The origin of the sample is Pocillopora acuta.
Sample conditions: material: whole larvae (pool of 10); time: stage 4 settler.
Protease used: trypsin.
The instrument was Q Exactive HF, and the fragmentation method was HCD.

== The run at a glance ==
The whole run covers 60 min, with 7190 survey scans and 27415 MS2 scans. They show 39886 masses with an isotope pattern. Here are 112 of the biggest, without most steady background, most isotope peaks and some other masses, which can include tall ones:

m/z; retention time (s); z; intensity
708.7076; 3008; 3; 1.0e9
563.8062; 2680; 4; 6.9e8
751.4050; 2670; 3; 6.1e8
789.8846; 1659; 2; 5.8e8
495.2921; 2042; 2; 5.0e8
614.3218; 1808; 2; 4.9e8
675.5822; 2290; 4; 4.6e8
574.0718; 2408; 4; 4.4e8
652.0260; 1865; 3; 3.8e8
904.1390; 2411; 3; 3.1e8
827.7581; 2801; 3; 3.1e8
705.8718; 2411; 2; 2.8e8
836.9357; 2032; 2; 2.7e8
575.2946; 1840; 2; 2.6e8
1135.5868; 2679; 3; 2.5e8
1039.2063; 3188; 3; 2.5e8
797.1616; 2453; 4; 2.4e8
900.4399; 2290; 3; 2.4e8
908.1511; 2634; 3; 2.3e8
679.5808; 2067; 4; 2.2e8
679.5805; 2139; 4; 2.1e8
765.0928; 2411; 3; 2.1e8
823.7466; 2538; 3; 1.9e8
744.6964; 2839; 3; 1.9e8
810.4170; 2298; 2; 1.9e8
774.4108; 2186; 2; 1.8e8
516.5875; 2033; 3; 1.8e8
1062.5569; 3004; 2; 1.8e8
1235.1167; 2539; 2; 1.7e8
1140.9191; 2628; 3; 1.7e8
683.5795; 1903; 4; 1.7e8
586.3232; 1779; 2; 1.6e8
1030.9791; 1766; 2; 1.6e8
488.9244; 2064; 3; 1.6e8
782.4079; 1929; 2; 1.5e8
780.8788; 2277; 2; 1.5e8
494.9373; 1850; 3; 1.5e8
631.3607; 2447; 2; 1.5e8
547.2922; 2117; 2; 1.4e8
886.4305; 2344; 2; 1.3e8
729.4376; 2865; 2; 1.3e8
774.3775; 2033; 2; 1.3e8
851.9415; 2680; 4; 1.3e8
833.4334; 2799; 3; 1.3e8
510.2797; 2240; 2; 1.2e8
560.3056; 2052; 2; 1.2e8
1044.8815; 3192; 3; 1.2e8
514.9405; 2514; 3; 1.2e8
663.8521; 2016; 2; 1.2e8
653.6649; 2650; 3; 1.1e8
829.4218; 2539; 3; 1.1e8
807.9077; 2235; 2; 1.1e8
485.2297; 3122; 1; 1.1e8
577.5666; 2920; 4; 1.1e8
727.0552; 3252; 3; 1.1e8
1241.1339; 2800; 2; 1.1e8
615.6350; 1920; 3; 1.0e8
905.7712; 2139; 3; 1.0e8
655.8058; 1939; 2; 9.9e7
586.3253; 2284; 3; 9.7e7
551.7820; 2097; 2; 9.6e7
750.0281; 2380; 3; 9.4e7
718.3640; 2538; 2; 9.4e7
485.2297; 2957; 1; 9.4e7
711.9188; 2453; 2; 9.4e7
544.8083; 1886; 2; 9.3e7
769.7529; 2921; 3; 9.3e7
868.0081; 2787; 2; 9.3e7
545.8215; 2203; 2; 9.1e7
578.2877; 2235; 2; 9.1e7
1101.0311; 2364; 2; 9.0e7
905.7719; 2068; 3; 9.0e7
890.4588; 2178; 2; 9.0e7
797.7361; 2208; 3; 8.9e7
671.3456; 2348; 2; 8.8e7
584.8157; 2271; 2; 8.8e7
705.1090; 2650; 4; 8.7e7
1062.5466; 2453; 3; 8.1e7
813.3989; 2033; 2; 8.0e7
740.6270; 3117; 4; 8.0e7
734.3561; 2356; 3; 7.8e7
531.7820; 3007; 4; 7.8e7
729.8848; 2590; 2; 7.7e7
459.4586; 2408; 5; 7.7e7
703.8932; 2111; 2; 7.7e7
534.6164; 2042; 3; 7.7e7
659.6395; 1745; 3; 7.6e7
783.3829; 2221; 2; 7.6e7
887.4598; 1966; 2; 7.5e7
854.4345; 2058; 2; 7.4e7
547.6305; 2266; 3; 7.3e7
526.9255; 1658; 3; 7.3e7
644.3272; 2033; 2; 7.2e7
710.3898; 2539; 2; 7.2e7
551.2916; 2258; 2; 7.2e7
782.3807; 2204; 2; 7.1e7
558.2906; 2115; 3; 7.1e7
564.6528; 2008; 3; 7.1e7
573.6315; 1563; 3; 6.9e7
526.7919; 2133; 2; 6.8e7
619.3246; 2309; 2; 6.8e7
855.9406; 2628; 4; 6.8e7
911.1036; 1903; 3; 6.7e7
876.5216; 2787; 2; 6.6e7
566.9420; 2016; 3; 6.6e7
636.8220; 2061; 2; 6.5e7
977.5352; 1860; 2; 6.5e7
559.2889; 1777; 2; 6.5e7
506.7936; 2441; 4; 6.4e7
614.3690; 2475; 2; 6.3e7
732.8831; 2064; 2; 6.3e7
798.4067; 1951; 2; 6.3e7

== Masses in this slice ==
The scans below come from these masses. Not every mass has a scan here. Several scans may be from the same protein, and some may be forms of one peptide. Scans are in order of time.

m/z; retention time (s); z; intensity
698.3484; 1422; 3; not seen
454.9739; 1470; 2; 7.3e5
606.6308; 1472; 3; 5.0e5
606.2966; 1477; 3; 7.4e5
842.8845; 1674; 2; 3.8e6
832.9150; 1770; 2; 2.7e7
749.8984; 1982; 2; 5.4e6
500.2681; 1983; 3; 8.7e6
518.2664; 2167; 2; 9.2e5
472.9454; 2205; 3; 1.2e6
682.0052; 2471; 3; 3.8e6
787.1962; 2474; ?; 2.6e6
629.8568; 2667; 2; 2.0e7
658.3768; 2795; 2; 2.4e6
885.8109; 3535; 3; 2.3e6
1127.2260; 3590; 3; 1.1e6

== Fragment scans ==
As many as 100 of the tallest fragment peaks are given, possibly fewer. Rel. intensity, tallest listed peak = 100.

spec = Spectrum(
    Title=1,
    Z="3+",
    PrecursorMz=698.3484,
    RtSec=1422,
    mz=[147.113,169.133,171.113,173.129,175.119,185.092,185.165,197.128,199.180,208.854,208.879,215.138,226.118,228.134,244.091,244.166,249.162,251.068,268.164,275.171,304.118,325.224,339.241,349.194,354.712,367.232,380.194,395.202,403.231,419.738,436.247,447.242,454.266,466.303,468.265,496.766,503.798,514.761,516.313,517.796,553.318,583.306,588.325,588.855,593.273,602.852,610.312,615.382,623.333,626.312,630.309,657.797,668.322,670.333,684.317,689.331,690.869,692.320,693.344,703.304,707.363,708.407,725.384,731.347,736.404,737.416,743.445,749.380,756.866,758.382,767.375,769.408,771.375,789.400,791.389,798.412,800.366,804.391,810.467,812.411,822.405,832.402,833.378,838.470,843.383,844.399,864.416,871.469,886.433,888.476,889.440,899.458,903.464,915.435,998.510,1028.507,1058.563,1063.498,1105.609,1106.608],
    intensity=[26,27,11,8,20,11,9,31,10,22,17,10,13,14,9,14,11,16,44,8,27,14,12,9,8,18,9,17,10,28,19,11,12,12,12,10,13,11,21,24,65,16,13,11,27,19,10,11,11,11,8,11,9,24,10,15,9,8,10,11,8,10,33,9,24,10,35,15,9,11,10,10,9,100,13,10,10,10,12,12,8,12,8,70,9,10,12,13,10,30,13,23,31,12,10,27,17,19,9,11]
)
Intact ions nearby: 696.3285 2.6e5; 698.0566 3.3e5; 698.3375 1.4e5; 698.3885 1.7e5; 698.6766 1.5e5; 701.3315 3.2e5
Call: LHRDTLYEC(cam)C(cam)GAVLQGAK as its M+2 isotope
Estimated probability: 0.99
Source protein: Ribosomal protein (PMEA_00023668, A0AAU9XGT3, Pocillopora meandrina)
Peak assignments:
y1 +K: 147.113
y3 +GA: 275.171
y4 +Q: 403.231
y5 +L: 516.313
y6 +V: 615.382
y8 +GA: 743.445
y9 +C(cam): 903.464
y10 +C(cam): 1063.498
b5: 623.333
b6 +L: 736.404
b7 +Y: 899.458
b8 +E: 1028.507
b8^2+: 514.761
b11^2+ +C(cam)C(cam)G: 703.304
y9-NH3: 886.433

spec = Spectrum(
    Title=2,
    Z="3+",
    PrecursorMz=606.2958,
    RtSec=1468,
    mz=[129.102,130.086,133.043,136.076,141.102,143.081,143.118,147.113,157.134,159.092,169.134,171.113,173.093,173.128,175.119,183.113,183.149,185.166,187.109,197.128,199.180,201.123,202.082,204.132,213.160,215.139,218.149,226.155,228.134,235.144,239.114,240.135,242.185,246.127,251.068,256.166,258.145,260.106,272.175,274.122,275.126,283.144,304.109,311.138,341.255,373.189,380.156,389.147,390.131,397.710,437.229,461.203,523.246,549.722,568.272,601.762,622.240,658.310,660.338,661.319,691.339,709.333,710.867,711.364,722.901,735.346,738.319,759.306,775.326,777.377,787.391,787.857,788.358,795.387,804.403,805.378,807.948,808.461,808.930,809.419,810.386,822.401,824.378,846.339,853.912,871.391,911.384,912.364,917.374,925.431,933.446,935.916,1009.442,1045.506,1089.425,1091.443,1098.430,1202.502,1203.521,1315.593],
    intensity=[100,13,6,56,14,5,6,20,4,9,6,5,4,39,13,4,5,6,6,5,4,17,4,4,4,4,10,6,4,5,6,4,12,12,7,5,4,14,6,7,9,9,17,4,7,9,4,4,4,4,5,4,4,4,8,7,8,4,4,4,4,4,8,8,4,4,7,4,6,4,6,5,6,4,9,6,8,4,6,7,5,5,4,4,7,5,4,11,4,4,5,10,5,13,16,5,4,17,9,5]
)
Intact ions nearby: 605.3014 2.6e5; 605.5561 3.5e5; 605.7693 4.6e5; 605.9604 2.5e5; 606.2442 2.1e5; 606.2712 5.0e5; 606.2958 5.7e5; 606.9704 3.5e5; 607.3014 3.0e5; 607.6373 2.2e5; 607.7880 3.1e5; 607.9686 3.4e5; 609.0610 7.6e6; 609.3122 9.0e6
Call: LKVC(cam)ILGDASHC(cam)DEAK as its M+1 isotope
Estimated probability: 0.99
Source protein: Ribosomal protein (PMEA_00023668, A0AAU9XGT3, Pocillopora meandrina)
Peak assignments:
y1 +K: 147.113
y2 +A: 218.149
y5 +C(cam)DE: 622.240
y6 +H: 759.306
y6^2+: 380.156
y7 +S: 846.339
y8 +A: 917.374
y10 +GD: 1089.425
y11 +L: 1202.502
y11^2+: 601.762
y12 +I: 1315.593
y12^2+: 658.310
y13^2+ +C(cam): 738.319
y14^2+ +V: 787.857
b2 +LK: 242.185
b3 +V: 341.255
b13^2+: 735.346
y1-H2O: 129.102
y1-NH3: 130.086
y2-NH3: 201.123
int VC(cam)I: 373.189
imm. C(cam): 133.043
y14^2+ isotope: 788.358

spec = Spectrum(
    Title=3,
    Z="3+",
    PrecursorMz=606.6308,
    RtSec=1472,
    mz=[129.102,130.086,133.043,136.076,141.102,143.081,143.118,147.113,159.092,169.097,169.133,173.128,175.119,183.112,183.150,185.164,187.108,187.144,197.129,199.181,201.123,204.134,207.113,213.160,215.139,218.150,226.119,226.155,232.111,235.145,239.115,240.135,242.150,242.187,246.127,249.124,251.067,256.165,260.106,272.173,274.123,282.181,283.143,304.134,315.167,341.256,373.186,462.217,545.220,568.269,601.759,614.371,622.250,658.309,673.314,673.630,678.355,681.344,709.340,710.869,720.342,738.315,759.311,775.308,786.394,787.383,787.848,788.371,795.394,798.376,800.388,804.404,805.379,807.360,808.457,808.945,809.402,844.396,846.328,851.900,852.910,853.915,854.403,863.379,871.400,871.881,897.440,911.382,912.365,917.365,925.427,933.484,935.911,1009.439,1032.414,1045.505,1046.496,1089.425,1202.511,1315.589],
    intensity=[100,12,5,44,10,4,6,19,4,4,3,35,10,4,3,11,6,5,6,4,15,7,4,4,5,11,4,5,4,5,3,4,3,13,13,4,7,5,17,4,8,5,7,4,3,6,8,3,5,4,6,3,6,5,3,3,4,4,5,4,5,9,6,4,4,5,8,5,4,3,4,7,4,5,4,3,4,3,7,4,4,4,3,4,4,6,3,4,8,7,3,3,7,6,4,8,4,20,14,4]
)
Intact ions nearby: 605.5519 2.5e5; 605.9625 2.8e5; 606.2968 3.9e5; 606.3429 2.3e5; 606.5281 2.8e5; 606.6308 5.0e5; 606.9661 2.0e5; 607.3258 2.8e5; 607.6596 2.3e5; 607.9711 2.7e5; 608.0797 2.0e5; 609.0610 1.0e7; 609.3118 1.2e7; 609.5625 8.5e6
Call: LKVC(cam)ILGDASHC(cam)DEAK as its M+2 isotope
Estimated probability: 0.99
Source protein: Ribosomal protein (PMEA_00023668, A0AAU9XGT3, Pocillopora meandrina)
Peak assignments:
y1 +K: 147.113
y2 +A: 218.150
y4 +DE: 462.217
y5 +C(cam): 622.250
y6 +H: 759.311
y7 +S: 846.328
y8 +A: 917.365
y9 +D: 1032.414
y10 +G: 1089.425
y10^2+: 545.220
y11 +L: 1202.511
y11^2+: 601.759
y12 +I: 1315.589
y12^2+: 658.309
y13^2+ +C(cam): 738.315
y14^2+ +V: 787.848
y15^2+ +K: 851.900
y15^3+: 568.269
b2 +LK: 242.187
b3 +V: 341.256
b5 +C(cam)I: 614.371
y1-H2O: 129.102
y1-NH3: 130.086
y2-NH3: 201.123
imm. C(cam): 133.043

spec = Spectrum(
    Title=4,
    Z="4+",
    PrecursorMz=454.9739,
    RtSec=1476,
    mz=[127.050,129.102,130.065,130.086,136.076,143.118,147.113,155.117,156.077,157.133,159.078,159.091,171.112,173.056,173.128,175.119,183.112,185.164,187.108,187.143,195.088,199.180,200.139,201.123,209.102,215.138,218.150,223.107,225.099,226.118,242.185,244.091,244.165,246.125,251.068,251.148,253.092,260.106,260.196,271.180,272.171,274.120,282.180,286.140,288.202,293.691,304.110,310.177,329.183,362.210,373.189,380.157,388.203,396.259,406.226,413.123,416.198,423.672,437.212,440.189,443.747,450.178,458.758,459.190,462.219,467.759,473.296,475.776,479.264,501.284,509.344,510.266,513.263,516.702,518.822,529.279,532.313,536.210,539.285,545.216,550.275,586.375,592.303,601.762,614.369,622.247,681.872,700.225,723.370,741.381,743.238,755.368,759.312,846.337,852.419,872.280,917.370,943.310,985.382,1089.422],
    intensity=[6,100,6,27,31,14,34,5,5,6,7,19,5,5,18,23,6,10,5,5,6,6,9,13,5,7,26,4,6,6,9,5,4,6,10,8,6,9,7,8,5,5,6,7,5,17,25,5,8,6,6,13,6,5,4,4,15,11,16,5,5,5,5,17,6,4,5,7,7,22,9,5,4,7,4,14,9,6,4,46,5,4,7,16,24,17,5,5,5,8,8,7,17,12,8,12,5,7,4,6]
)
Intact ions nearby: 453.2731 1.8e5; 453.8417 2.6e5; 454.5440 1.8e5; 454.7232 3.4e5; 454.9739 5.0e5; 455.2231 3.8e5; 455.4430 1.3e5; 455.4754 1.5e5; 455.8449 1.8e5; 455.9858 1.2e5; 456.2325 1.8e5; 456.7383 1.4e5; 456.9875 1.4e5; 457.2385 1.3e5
Call: LKVC(cam)ILGDASHC(cam)DEAK as its M+1 isotope
Estimated probability: 0.99
Source protein: Ribosomal protein (PMEA_00023668, A0AAU9XGT3, Pocillopora meandrina)
Peak assignments:
y1 +K: 147.113
y2 +A: 218.150
y4 +DE: 462.219
y5 +C(cam): 622.247
y6 +H: 759.312
y6^2+: 380.157
y7 +S: 846.337
y7^2+: 423.672
y8 +A: 917.370
y8^2+: 459.190
y9^2+ +D: 516.702
y10 +G: 1089.422
y10^2+: 545.216
y11^2+ +L: 601.762
b2 +LK: 242.185
b4 +VC(cam): 501.284
b4^2+: 251.148
b5 +I: 614.369
b10^2+: 529.279
y1-H2O: 129.102
y1-NH3: 130.086
y2-H2O: 200.139
y2-NH3: 201.123
y3-H2O: 329.183
y10-H2O^2+: 536.210
a5: 586.375
int GDA: 244.091
int LGD: 286.140
int VC(cam)I: 373.189
int KVC(cam): 388.203
int HC(cam)D: 413.123

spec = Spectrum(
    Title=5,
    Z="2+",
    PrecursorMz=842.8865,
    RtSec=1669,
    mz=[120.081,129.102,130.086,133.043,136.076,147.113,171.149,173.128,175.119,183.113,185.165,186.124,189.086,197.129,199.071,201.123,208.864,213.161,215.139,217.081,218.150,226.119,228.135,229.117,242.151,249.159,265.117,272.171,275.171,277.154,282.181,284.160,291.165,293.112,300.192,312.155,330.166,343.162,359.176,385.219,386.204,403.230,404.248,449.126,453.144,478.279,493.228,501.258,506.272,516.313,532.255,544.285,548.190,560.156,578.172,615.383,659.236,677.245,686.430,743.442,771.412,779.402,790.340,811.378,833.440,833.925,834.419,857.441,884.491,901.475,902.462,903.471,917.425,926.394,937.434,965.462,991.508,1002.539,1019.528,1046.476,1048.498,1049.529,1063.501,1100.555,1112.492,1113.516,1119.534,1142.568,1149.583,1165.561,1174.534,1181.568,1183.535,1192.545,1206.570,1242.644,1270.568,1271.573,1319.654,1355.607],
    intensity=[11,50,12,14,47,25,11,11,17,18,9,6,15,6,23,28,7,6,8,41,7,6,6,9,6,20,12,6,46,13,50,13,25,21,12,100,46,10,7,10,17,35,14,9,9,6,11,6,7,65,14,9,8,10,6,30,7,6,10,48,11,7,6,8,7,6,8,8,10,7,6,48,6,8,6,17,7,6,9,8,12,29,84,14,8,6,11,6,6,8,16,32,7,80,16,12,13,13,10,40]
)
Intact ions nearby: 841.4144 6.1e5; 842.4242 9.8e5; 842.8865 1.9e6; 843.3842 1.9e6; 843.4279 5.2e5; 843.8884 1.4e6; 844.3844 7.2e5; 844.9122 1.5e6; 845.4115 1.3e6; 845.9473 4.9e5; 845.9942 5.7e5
Call: DTLYEC(cam)C(cam)GAVLQGAK
Estimated probability: 0.99
Source protein: Ribosomal protein (PMEA_00023668, A0AAU9XGT3, Pocillopora meandrina)
Peak assignments:
y1 +K: 147.113
y2 +A: 218.150
y3 +G: 275.171
y4 +Q: 403.230
y5 +L: 516.313
y6 +V: 615.383
y8 +GA: 743.442
y9 +C(cam): 903.471
y10 +C(cam): 1063.501
y10^2+: 532.255
y11 +E: 1192.545
y12 +Y: 1355.607
b2 +DT: 217.081
b3 +L: 330.166
b4 +Y: 493.228
y1-H2O: 129.102
y1-NH3: 130.086
y2-NH3: 201.123
y4-H2O: 385.219
y4-NH3: 386.204
y10-NH3: 1046.476
y11-H2O: 1174.534
b2-H2O: 199.071
b3-H2O: 312.155
a2: 189.086
int VL-CO: 185.165
int TL-H2O: 197.129
int VL: 213.161
int TL: 215.139
int GAV: 228.135
int LQ: 242.151
int LY-CO: 249.159
int YE-CO: 265.117
int LY: 277.154
int YE: 293.112
int C(cam)C(cam)GA: 449.126
int YEC(cam): 453.144
imm. C(cam): 133.043
imm. Y: 136.076

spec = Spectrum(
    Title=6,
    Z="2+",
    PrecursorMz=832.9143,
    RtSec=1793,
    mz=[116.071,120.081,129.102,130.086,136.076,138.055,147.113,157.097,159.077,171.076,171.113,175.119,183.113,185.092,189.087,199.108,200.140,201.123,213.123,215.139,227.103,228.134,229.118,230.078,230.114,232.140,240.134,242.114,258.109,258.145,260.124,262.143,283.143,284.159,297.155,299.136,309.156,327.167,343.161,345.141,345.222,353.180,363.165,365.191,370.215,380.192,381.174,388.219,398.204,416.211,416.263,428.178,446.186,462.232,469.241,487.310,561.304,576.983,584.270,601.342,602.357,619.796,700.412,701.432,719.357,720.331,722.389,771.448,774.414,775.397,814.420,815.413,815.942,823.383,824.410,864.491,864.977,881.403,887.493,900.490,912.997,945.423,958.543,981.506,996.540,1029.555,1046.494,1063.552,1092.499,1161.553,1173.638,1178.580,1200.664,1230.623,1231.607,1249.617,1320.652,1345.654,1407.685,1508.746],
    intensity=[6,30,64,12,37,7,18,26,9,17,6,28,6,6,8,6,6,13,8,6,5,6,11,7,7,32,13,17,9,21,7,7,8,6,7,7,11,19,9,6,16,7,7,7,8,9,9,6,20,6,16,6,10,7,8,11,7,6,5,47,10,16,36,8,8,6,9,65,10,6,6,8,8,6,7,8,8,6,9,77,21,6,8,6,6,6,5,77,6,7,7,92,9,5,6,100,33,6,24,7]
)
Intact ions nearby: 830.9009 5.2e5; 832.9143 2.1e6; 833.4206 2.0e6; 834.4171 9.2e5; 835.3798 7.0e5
Call: FGNN(deam)GGSAALNVVAESR as its M+1 isotope
Estimated probability: 0.40
Lower-ranked matches: FGNNGGSAALNVVAESR as its M+2 isotope, 0.35; anything else, 0.25
The 1 Da shift has two readings: isotope or deamidation.
Source protein: Phosphoinositide phospholipase C (PMEA_00006877, A0AAU9WHW3, Pocillopora meandrina), if the peptide is right
Peak assignments, assuming the first:
y1 +R: 175.119
y4 +AES: 462.232
y5 +V: 561.304
y7 +NV: 774.414
y8 +L: 887.493
y9 +A: 958.543
y10 +A: 1029.555
y12 +GS: 1173.638
y13 +G: 1230.623
y14 +N(deam): 1345.654
imm. F: 120.081

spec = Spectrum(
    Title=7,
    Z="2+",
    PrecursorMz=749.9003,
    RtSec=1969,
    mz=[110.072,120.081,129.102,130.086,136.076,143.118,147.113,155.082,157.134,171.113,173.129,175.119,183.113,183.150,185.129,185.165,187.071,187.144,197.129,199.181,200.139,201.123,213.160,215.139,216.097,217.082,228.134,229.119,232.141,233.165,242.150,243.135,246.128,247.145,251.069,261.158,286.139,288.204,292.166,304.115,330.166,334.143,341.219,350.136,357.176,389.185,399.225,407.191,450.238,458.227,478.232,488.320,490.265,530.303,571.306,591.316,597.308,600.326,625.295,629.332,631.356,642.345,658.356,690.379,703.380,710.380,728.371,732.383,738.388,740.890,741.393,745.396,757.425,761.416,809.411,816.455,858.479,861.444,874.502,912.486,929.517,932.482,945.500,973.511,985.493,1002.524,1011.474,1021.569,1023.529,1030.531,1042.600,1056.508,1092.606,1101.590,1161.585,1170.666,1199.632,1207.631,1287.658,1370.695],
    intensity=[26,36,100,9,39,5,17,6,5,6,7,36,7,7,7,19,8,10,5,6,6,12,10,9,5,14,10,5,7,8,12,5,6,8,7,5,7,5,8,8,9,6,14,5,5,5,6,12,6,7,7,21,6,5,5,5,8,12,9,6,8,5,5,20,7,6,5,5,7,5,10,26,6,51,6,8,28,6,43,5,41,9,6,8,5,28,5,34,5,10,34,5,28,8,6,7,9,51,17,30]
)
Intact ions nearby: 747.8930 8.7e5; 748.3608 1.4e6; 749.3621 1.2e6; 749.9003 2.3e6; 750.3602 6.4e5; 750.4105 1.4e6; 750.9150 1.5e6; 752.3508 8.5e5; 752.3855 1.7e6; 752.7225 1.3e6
Call: KYDAFLASDSLIR
Estimated probability: 0.99
Source protein: Ribosomal protein (PMEA_00023668, A0AAU9XGT3, Pocillopora meandrina)
Peak assignments:
y1 +R: 175.119
y2 +I: 288.204
y4 +SL: 488.320
y6 +SD: 690.379
y7 +A: 761.416
y8 +L: 874.502
y9 +F: 1021.569
y10 +A: 1092.606
y11 +D: 1207.631
y12 +Y: 1370.695
b2 +KY: 292.166
b3 +D: 407.191
b4 +A: 478.232
b5 +F: 625.295
b6 +L: 738.388
b9 +ASD: 1011.474
b3-H2O: 389.185
a4: 450.238
a5: 597.308
parent-H2O^2+: 740.890
parent-NH3^2+: 741.393
int DAF: 334.143
int YDA: 350.136
imm. F: 120.081
imm. Y: 136.076
Probable second peptide in the scan: TDLQLALNTAQVGR, charge 2, m/z 750.41; its peaks: b2 217.082, y2 232.141, b3 330.166, b4 458.227, y5 530.303, b5 571.306, y6 631.356, b6 642.345, y7 745.396, y8 858.479, y9 929.517, y10 1042.600, y11 1170.666

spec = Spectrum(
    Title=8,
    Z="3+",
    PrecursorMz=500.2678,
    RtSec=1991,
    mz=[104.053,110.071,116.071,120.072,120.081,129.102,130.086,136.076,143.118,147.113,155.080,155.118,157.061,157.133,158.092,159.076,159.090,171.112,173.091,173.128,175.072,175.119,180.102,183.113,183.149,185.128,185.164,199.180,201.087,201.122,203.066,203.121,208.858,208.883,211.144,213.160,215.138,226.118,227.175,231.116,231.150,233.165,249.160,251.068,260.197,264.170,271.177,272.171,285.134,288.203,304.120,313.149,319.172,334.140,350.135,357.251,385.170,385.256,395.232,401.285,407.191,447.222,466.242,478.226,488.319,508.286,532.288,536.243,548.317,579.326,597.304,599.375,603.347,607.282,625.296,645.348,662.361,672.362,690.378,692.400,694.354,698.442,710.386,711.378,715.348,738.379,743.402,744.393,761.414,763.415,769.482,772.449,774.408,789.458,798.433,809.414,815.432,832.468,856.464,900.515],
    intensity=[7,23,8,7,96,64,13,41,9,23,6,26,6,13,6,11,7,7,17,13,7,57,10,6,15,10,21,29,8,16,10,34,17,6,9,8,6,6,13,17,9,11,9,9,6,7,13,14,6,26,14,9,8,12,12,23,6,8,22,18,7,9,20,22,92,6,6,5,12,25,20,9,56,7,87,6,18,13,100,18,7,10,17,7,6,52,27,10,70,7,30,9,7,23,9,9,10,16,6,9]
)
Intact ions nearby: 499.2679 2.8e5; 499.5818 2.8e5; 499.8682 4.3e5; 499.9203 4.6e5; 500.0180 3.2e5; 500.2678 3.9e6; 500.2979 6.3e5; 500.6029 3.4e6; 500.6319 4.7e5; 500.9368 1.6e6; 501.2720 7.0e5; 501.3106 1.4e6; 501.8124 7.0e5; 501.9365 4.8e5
Same neutral mass as scan 7, at another charge and at about the same time. The peaks in common include that scan's b4, b5, b6, y1, y2, y4, y6 and y7.
Call: KYDAFLASDSLIR
Estimated probability: 0.99
Source protein: Ribosomal protein (PMEA_00023668, A0AAU9XGT3, Pocillopora meandrina)
Peak assignments:
y1 +R: 175.119
y2 +I: 288.203
y3 +L: 401.285
y4 +S: 488.319
y5 +D: 603.347
y6 +S: 690.378
y7 +A: 761.414
b3 +KYD: 407.191
b4 +A: 478.226
b5 +F: 625.296
b5^2+: 313.149
b6 +L: 738.379
b7 +A: 809.414
y1-NH3: 158.092
y2-NH3: 271.177
y6-H2O: 672.362
y7-H2O: 743.402
y7-NH3: 744.393
b5-H2O: 607.282
b11-H2O^2+: 597.304
a2: 264.170
a6: 710.386
int LA-CO: 157.133
int AS: 159.076
int SL-CO: 173.128
int SD-CO: 175.072
int SL-H2O: 183.113
int LA: 185.128
int LI-CO: 199.180
int SL: 201.122
int SD: 203.066
int LI: 227.175
int DAF: 334.140
int YDA: 350.135
int DAFL: 447.222
imm. F: 120.081
imm. Y: 136.076

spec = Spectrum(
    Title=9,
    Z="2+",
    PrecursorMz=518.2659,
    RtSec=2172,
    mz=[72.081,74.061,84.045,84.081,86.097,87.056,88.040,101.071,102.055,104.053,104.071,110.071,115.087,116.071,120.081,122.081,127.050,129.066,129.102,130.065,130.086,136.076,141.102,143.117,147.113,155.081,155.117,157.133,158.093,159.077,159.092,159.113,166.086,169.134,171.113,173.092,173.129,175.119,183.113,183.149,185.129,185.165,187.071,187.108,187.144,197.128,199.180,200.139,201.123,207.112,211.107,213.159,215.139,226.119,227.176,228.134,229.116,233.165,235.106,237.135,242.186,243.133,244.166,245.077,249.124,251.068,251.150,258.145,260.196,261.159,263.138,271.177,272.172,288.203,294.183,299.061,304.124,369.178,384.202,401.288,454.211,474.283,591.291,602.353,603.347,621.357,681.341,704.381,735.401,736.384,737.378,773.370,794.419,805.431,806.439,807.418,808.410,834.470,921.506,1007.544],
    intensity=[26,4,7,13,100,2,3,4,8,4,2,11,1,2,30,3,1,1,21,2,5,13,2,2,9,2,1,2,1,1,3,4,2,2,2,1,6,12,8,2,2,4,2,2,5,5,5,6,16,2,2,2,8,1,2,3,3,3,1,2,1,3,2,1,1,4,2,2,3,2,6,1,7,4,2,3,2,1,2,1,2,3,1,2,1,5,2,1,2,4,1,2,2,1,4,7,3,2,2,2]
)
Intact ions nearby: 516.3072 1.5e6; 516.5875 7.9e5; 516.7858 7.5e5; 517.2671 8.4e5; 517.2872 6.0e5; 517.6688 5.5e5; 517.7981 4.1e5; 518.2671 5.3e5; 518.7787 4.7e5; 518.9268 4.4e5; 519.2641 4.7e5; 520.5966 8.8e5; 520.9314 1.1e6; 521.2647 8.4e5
Call: EVADFWIR
Estimated probability: 0.99
Source protein: Phosphoinositide phospholipase C (PMEA_00006877, A0AAU9WHW3, Pocillopora meandrina)
Peak assignments:
y1 +R: 175.119
y2 +I: 288.203
y3 +W: 474.283
y4 +F: 621.357
y5 +D: 736.384
y6 +A: 807.418
b2 +EV: 229.116
y1-NH3: 158.093
y2-NH3: 271.177
b2-H2O: 211.107
a1: 102.055
a2: 201.123
int VA-CO: 143.117
int AD-CO: 159.077
int VA: 171.113
int AD: 187.071
imm. V: 72.081
imm. E-H2O: 84.045
imm. L/I: 86.097
imm. D: 88.040
imm. F: 120.081
imm. W: 159.092

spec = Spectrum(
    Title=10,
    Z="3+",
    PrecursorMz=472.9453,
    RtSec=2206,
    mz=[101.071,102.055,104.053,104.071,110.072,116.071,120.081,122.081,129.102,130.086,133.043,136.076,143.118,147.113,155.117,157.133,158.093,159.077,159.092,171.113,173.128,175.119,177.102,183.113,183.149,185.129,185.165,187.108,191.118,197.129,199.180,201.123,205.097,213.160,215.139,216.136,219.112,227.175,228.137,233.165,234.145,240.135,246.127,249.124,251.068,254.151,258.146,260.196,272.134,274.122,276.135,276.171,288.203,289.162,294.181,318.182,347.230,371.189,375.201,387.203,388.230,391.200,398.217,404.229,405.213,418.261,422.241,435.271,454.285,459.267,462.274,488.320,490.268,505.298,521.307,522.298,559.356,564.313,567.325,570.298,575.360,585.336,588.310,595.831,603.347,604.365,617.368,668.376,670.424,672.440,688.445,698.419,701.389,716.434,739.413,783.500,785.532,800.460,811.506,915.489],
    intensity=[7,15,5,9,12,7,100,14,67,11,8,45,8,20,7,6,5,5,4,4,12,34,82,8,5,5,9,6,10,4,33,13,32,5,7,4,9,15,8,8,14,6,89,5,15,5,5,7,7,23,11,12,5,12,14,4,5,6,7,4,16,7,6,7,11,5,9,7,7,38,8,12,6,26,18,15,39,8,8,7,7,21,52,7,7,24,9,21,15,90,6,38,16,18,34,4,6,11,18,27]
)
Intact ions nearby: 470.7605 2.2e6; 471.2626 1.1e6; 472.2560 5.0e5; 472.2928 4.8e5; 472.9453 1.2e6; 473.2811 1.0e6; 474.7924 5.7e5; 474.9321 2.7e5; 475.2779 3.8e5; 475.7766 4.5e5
Call: ILFKDVIEAVNR
Estimated probability: 0.99
Source protein: Phosphoinositide phospholipase C (PMEA_00006877, A0AAU9WHW3, Pocillopora meandrina)
Peak assignments:
y1 +R: 175.119
y2 +N: 289.162
y3 +V: 388.230
y4 +A: 459.267
y5 +E: 588.310
y6 +I: 701.389
y7 +V: 800.460
y8 +D: 915.489
y9^2+ +K: 522.298
y10^2+ +F: 595.831
b2 +IL: 227.175
b5 +FKD: 617.368
b6 +V: 716.434
y1-NH3: 158.093
y2-NH3: 272.134
y5-H2O: 570.298
b6-H2O: 698.419
b7-H2O: 811.506
a2: 199.180
int FKD: 391.200
int FKDV: 490.268
imm. E: 102.055
imm. F: 120.081

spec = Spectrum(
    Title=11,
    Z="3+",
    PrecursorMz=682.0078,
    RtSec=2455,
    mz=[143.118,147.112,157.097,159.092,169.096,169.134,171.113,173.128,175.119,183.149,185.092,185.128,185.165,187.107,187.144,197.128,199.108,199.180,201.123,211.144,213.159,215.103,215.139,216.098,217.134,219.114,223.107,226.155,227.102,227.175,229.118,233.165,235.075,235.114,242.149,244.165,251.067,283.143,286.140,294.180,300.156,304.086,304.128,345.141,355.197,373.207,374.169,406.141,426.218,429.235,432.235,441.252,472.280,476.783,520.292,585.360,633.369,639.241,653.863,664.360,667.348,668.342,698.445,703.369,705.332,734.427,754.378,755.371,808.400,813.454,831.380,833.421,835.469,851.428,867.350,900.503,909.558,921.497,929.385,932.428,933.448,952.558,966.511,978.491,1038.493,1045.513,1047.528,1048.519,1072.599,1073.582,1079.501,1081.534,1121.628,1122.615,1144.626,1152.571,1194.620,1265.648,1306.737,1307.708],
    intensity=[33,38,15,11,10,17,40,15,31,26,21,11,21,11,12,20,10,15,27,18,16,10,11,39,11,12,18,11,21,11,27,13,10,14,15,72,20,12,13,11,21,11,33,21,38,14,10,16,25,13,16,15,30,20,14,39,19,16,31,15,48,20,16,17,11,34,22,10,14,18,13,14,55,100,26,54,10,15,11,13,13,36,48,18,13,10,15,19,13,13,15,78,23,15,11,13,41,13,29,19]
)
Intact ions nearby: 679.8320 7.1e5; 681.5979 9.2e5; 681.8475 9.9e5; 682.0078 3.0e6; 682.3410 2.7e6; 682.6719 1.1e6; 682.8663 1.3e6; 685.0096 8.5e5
Call: IPVDKEFDTFPSPEFFK as its M+1 isotope
Estimated probability: 0.99
Source protein: Phosphoinositide phospholipase C (PMEA_00006877, A0AAU9WHW3, Pocillopora meandrina)
Peak assignments:
y1 +K: 147.112
y2 +F: 294.180
y3 +F: 441.252
y5 +PE: 667.348
y6 +S: 754.378
y7 +P: 851.428
y7^2+: 426.218
b2 +IP: 211.144
b9: 1045.513
y7-H2O: 833.421
y9-H2O: 1081.534
b6-H2O: 664.360
a2: 183.149

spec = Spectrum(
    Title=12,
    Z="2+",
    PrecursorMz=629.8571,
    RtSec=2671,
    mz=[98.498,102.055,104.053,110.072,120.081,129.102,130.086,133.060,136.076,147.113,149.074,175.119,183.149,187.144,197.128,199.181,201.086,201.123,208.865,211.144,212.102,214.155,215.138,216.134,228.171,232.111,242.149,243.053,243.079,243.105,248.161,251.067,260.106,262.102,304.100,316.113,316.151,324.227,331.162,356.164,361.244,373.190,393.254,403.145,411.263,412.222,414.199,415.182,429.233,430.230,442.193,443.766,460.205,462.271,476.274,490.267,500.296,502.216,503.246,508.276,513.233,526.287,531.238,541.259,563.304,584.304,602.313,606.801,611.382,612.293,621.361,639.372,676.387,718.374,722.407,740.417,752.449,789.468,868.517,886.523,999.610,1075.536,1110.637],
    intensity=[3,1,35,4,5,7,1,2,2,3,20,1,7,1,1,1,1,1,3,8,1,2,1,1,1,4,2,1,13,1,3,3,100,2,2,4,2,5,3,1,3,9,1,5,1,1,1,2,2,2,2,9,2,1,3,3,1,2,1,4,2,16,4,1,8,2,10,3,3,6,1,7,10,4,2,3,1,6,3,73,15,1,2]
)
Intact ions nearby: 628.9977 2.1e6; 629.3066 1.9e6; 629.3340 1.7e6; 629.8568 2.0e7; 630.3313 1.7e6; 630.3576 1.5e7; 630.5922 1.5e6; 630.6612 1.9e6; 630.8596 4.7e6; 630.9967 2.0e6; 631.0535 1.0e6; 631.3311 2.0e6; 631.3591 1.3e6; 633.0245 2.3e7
Call: MQIPLLSDITK
Estimated probability: 0.99
Source protein: Phosphoinositide phospholipase C (PMEA_00006877, A0AAU9WHW3, Pocillopora meandrina)
Peak assignments:
y1 +K: 147.113
y2 +T: 248.161
y3 +I: 361.244
y4 +D: 476.274
y5 +S: 563.304
y6 +L: 676.387
y7 +L: 789.468
y8 +P: 886.523
y8^2+: 443.766
y9 +I: 999.610
b2 +MQ: 260.106
b3 +I: 373.190
y1-H2O: 129.102
y1-NH3: 130.086
y8-H2O: 868.517
y10-NH3: 1110.637
b2-NH3: 243.079
b3-NH3: 356.164
a2: 232.111
int IP-CO: 183.149
int IT-CO: 187.144
int IT-H2O: 197.128
int LS: 201.123
int IP: 211.144
int QI-CO: 214.155
int IT: 215.138
int QI: 242.149
int LSD: 316.151
int IPL: 324.227
int PLLS: 411.263
int LLSD: 429.233
int PLLSD: 526.287
int PLLSDI: 639.372
imm. M: 104.053

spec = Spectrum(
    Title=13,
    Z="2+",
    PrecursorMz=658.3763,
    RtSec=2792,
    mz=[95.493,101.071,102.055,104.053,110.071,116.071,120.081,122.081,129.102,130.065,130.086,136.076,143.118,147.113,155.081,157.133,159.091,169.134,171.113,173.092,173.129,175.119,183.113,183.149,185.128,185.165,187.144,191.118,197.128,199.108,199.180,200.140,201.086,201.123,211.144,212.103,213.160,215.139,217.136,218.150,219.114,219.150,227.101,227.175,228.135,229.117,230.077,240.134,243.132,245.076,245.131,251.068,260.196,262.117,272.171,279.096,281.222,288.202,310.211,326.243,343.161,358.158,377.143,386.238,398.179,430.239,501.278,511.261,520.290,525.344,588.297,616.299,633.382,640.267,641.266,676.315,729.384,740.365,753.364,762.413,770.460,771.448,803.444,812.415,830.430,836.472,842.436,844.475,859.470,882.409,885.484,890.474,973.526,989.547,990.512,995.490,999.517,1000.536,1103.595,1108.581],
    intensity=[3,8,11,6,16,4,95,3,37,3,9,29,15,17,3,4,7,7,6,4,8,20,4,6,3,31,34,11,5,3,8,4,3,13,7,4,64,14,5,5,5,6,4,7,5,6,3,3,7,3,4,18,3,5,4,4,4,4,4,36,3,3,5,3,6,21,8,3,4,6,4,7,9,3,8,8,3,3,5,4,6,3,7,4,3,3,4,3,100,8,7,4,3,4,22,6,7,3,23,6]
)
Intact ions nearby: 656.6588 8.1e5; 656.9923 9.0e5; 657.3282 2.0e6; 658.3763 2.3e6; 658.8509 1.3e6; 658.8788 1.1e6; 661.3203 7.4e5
Call: VLLMPELTMIR
Estimated probability: 0.99
Source protein: Phosphoinositide phospholipase C (PMEA_00006877, A0AAU9WHW3, Pocillopora meandrina)
Peak assignments:
y1 +R: 175.119
y2 +I: 288.202
y4 +TM: 520.290
y6 +EL: 762.413
y7 +P: 859.470
y7^2+: 430.239
y8 +M: 990.512
y9 +L: 1103.595
b2 +VL: 213.160
b3 +L: 326.243
y7-NH3: 842.436
a2: 185.165
imm. E: 102.055
imm. M: 104.053

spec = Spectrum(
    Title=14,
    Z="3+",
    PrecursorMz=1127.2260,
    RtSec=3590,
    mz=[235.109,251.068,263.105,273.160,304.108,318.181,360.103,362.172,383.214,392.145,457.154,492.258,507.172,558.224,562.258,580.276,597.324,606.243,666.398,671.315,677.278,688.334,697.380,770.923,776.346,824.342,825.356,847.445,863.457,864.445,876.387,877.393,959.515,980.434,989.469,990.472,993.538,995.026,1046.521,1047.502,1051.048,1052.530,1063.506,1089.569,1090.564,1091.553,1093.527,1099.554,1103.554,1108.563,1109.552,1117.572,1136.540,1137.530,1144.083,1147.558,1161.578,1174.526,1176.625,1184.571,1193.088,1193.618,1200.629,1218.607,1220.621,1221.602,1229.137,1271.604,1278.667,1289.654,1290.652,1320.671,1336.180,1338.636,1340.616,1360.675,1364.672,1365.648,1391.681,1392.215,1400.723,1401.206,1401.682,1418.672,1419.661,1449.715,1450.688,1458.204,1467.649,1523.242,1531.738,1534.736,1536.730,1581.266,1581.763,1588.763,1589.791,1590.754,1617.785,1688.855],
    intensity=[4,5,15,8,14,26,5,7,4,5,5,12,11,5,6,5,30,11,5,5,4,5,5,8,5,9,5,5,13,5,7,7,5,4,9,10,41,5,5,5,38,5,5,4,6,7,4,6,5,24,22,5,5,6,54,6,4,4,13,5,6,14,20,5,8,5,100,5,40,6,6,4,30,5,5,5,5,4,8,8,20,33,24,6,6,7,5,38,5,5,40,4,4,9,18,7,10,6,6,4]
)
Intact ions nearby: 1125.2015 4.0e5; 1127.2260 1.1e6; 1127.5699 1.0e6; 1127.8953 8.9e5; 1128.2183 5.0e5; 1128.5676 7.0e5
Call: FAVFDEDVGIADDFIGQFSIPFTSLRPGYR
Estimated probability: 0.99
Source protein: Phosphoinositide phospholipase C (PMEA_00006877, A0AAU9WHW3, Pocillopora meandrina)
Peak assignments:
y4: 492.258
y10^2+: 597.324
y12^2+ +SI: 697.380
y13^2+ +F: 770.923
y15^2+ +GQ: 863.457
y17^2+ +FI: 993.538
y18^2+ +D: 1051.048
y19^2+ +D: 1108.563
y20^2+ +A: 1144.083
y21^2+ +I: 1200.629
y22^2+ +G: 1229.137
y23^2+ +V: 1278.667
y24^2+ +D: 1336.180
y25^2+ +E: 1400.723
y26^2+ +D: 1458.204
y27^2+ +F: 1531.738
y28^2+ +V: 1581.266
b3 +FAV: 318.181
b5 +FD: 580.276
b7 +ED: 824.342
b9 +VG: 980.434
b10 +I: 1093.527
y10-NH3: 1176.625
y19-H2O^2+: 1099.554
y22-NH3^2+: 1220.621
y25-H2O^2+: 1391.681
y25-NH3^2+: 1392.215
y26-NH3^2+: 1449.715
y27-NH3^2+: 1523.242
b5-H2O: 562.258
int FS: 235.109
int FD: 263.105
int DED: 360.103
int VFD: 362.172
int FDE: 392.145
int FDED: 507.172
y28^2+ isotope: 1581.763

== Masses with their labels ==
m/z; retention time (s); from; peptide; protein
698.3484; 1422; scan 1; LHRDTLYEC(cam)C(cam)GAVLQGAK as its M+2 isotope; Ribosomal protein (A0AAU9XGT3)
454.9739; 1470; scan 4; LKVC(cam)ILGDASHC(cam)DEAK as its M+1 isotope; Ribosomal protein (A0AAU9XGT3)
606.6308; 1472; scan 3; LKVC(cam)ILGDASHC(cam)DEAK as its M+2 isotope; Ribosomal protein (A0AAU9XGT3)
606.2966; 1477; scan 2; LKVC(cam)ILGDASHC(cam)DEAK as its M+1 isotope; Ribosomal protein (A0AAU9XGT3)
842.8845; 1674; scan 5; DTLYEC(cam)C(cam)GAVLQGAK; Ribosomal protein (A0AAU9XGT3)
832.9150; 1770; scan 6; FGNN(deam)GGSAALNVVAESR as its M+1 isotope (only a guess); Phosphoinositide phospholipase C (A0AAU9WHW3), if the peptide is right
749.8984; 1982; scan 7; KYDAFLASDSLIR; Ribosomal protein (A0AAU9XGT3)
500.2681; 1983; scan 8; KYDAFLASDSLIR; Ribosomal protein (A0AAU9XGT3)
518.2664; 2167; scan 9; EVADFWIR; Phosphoinositide phospholipase C (A0AAU9WHW3)
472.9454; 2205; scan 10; ILFKDVIEAVNR; Phosphoinositide phospholipase C (A0AAU9WHW3)
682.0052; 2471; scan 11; IPVDKEFDTFPSPEFFK as its M+1 isotope; Phosphoinositide phospholipase C (A0AAU9WHW3)
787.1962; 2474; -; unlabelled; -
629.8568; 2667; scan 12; MQIPLLSDITK; Phosphoinositide phospholipase C (A0AAU9WHW3)
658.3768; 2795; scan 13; VLLMPELTMIR; Phosphoinositide phospholipase C (A0AAU9WHW3)
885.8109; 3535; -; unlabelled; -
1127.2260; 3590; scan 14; FAVFDEDVGIADDFIGQFSIPFTSLRPGYR; Phosphoinositide phospholipase C (A0AAU9WHW3)

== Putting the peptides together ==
- Scans 1, 2, 3, 4, 5, 7 and 8: 4 peptides of Ribosomal protein (PMEA_00023668, A0AAU9XGT3, Pocillopora meandrina). These scans cover residues 10-27, 68-83 and 111-123 of its 222 residues.
- Scans 9, 10, 11, 12, 13 and 14: 6 peptides of Phosphoinositide phospholipase C (PMEA_00006877, A0AAU9WHW3, Pocillopora meandrina). These scans cover residues 94-101, 344-355, 396-412, 732-772 and 910-920 of its 1008 residues. Scan 6 may belong here too.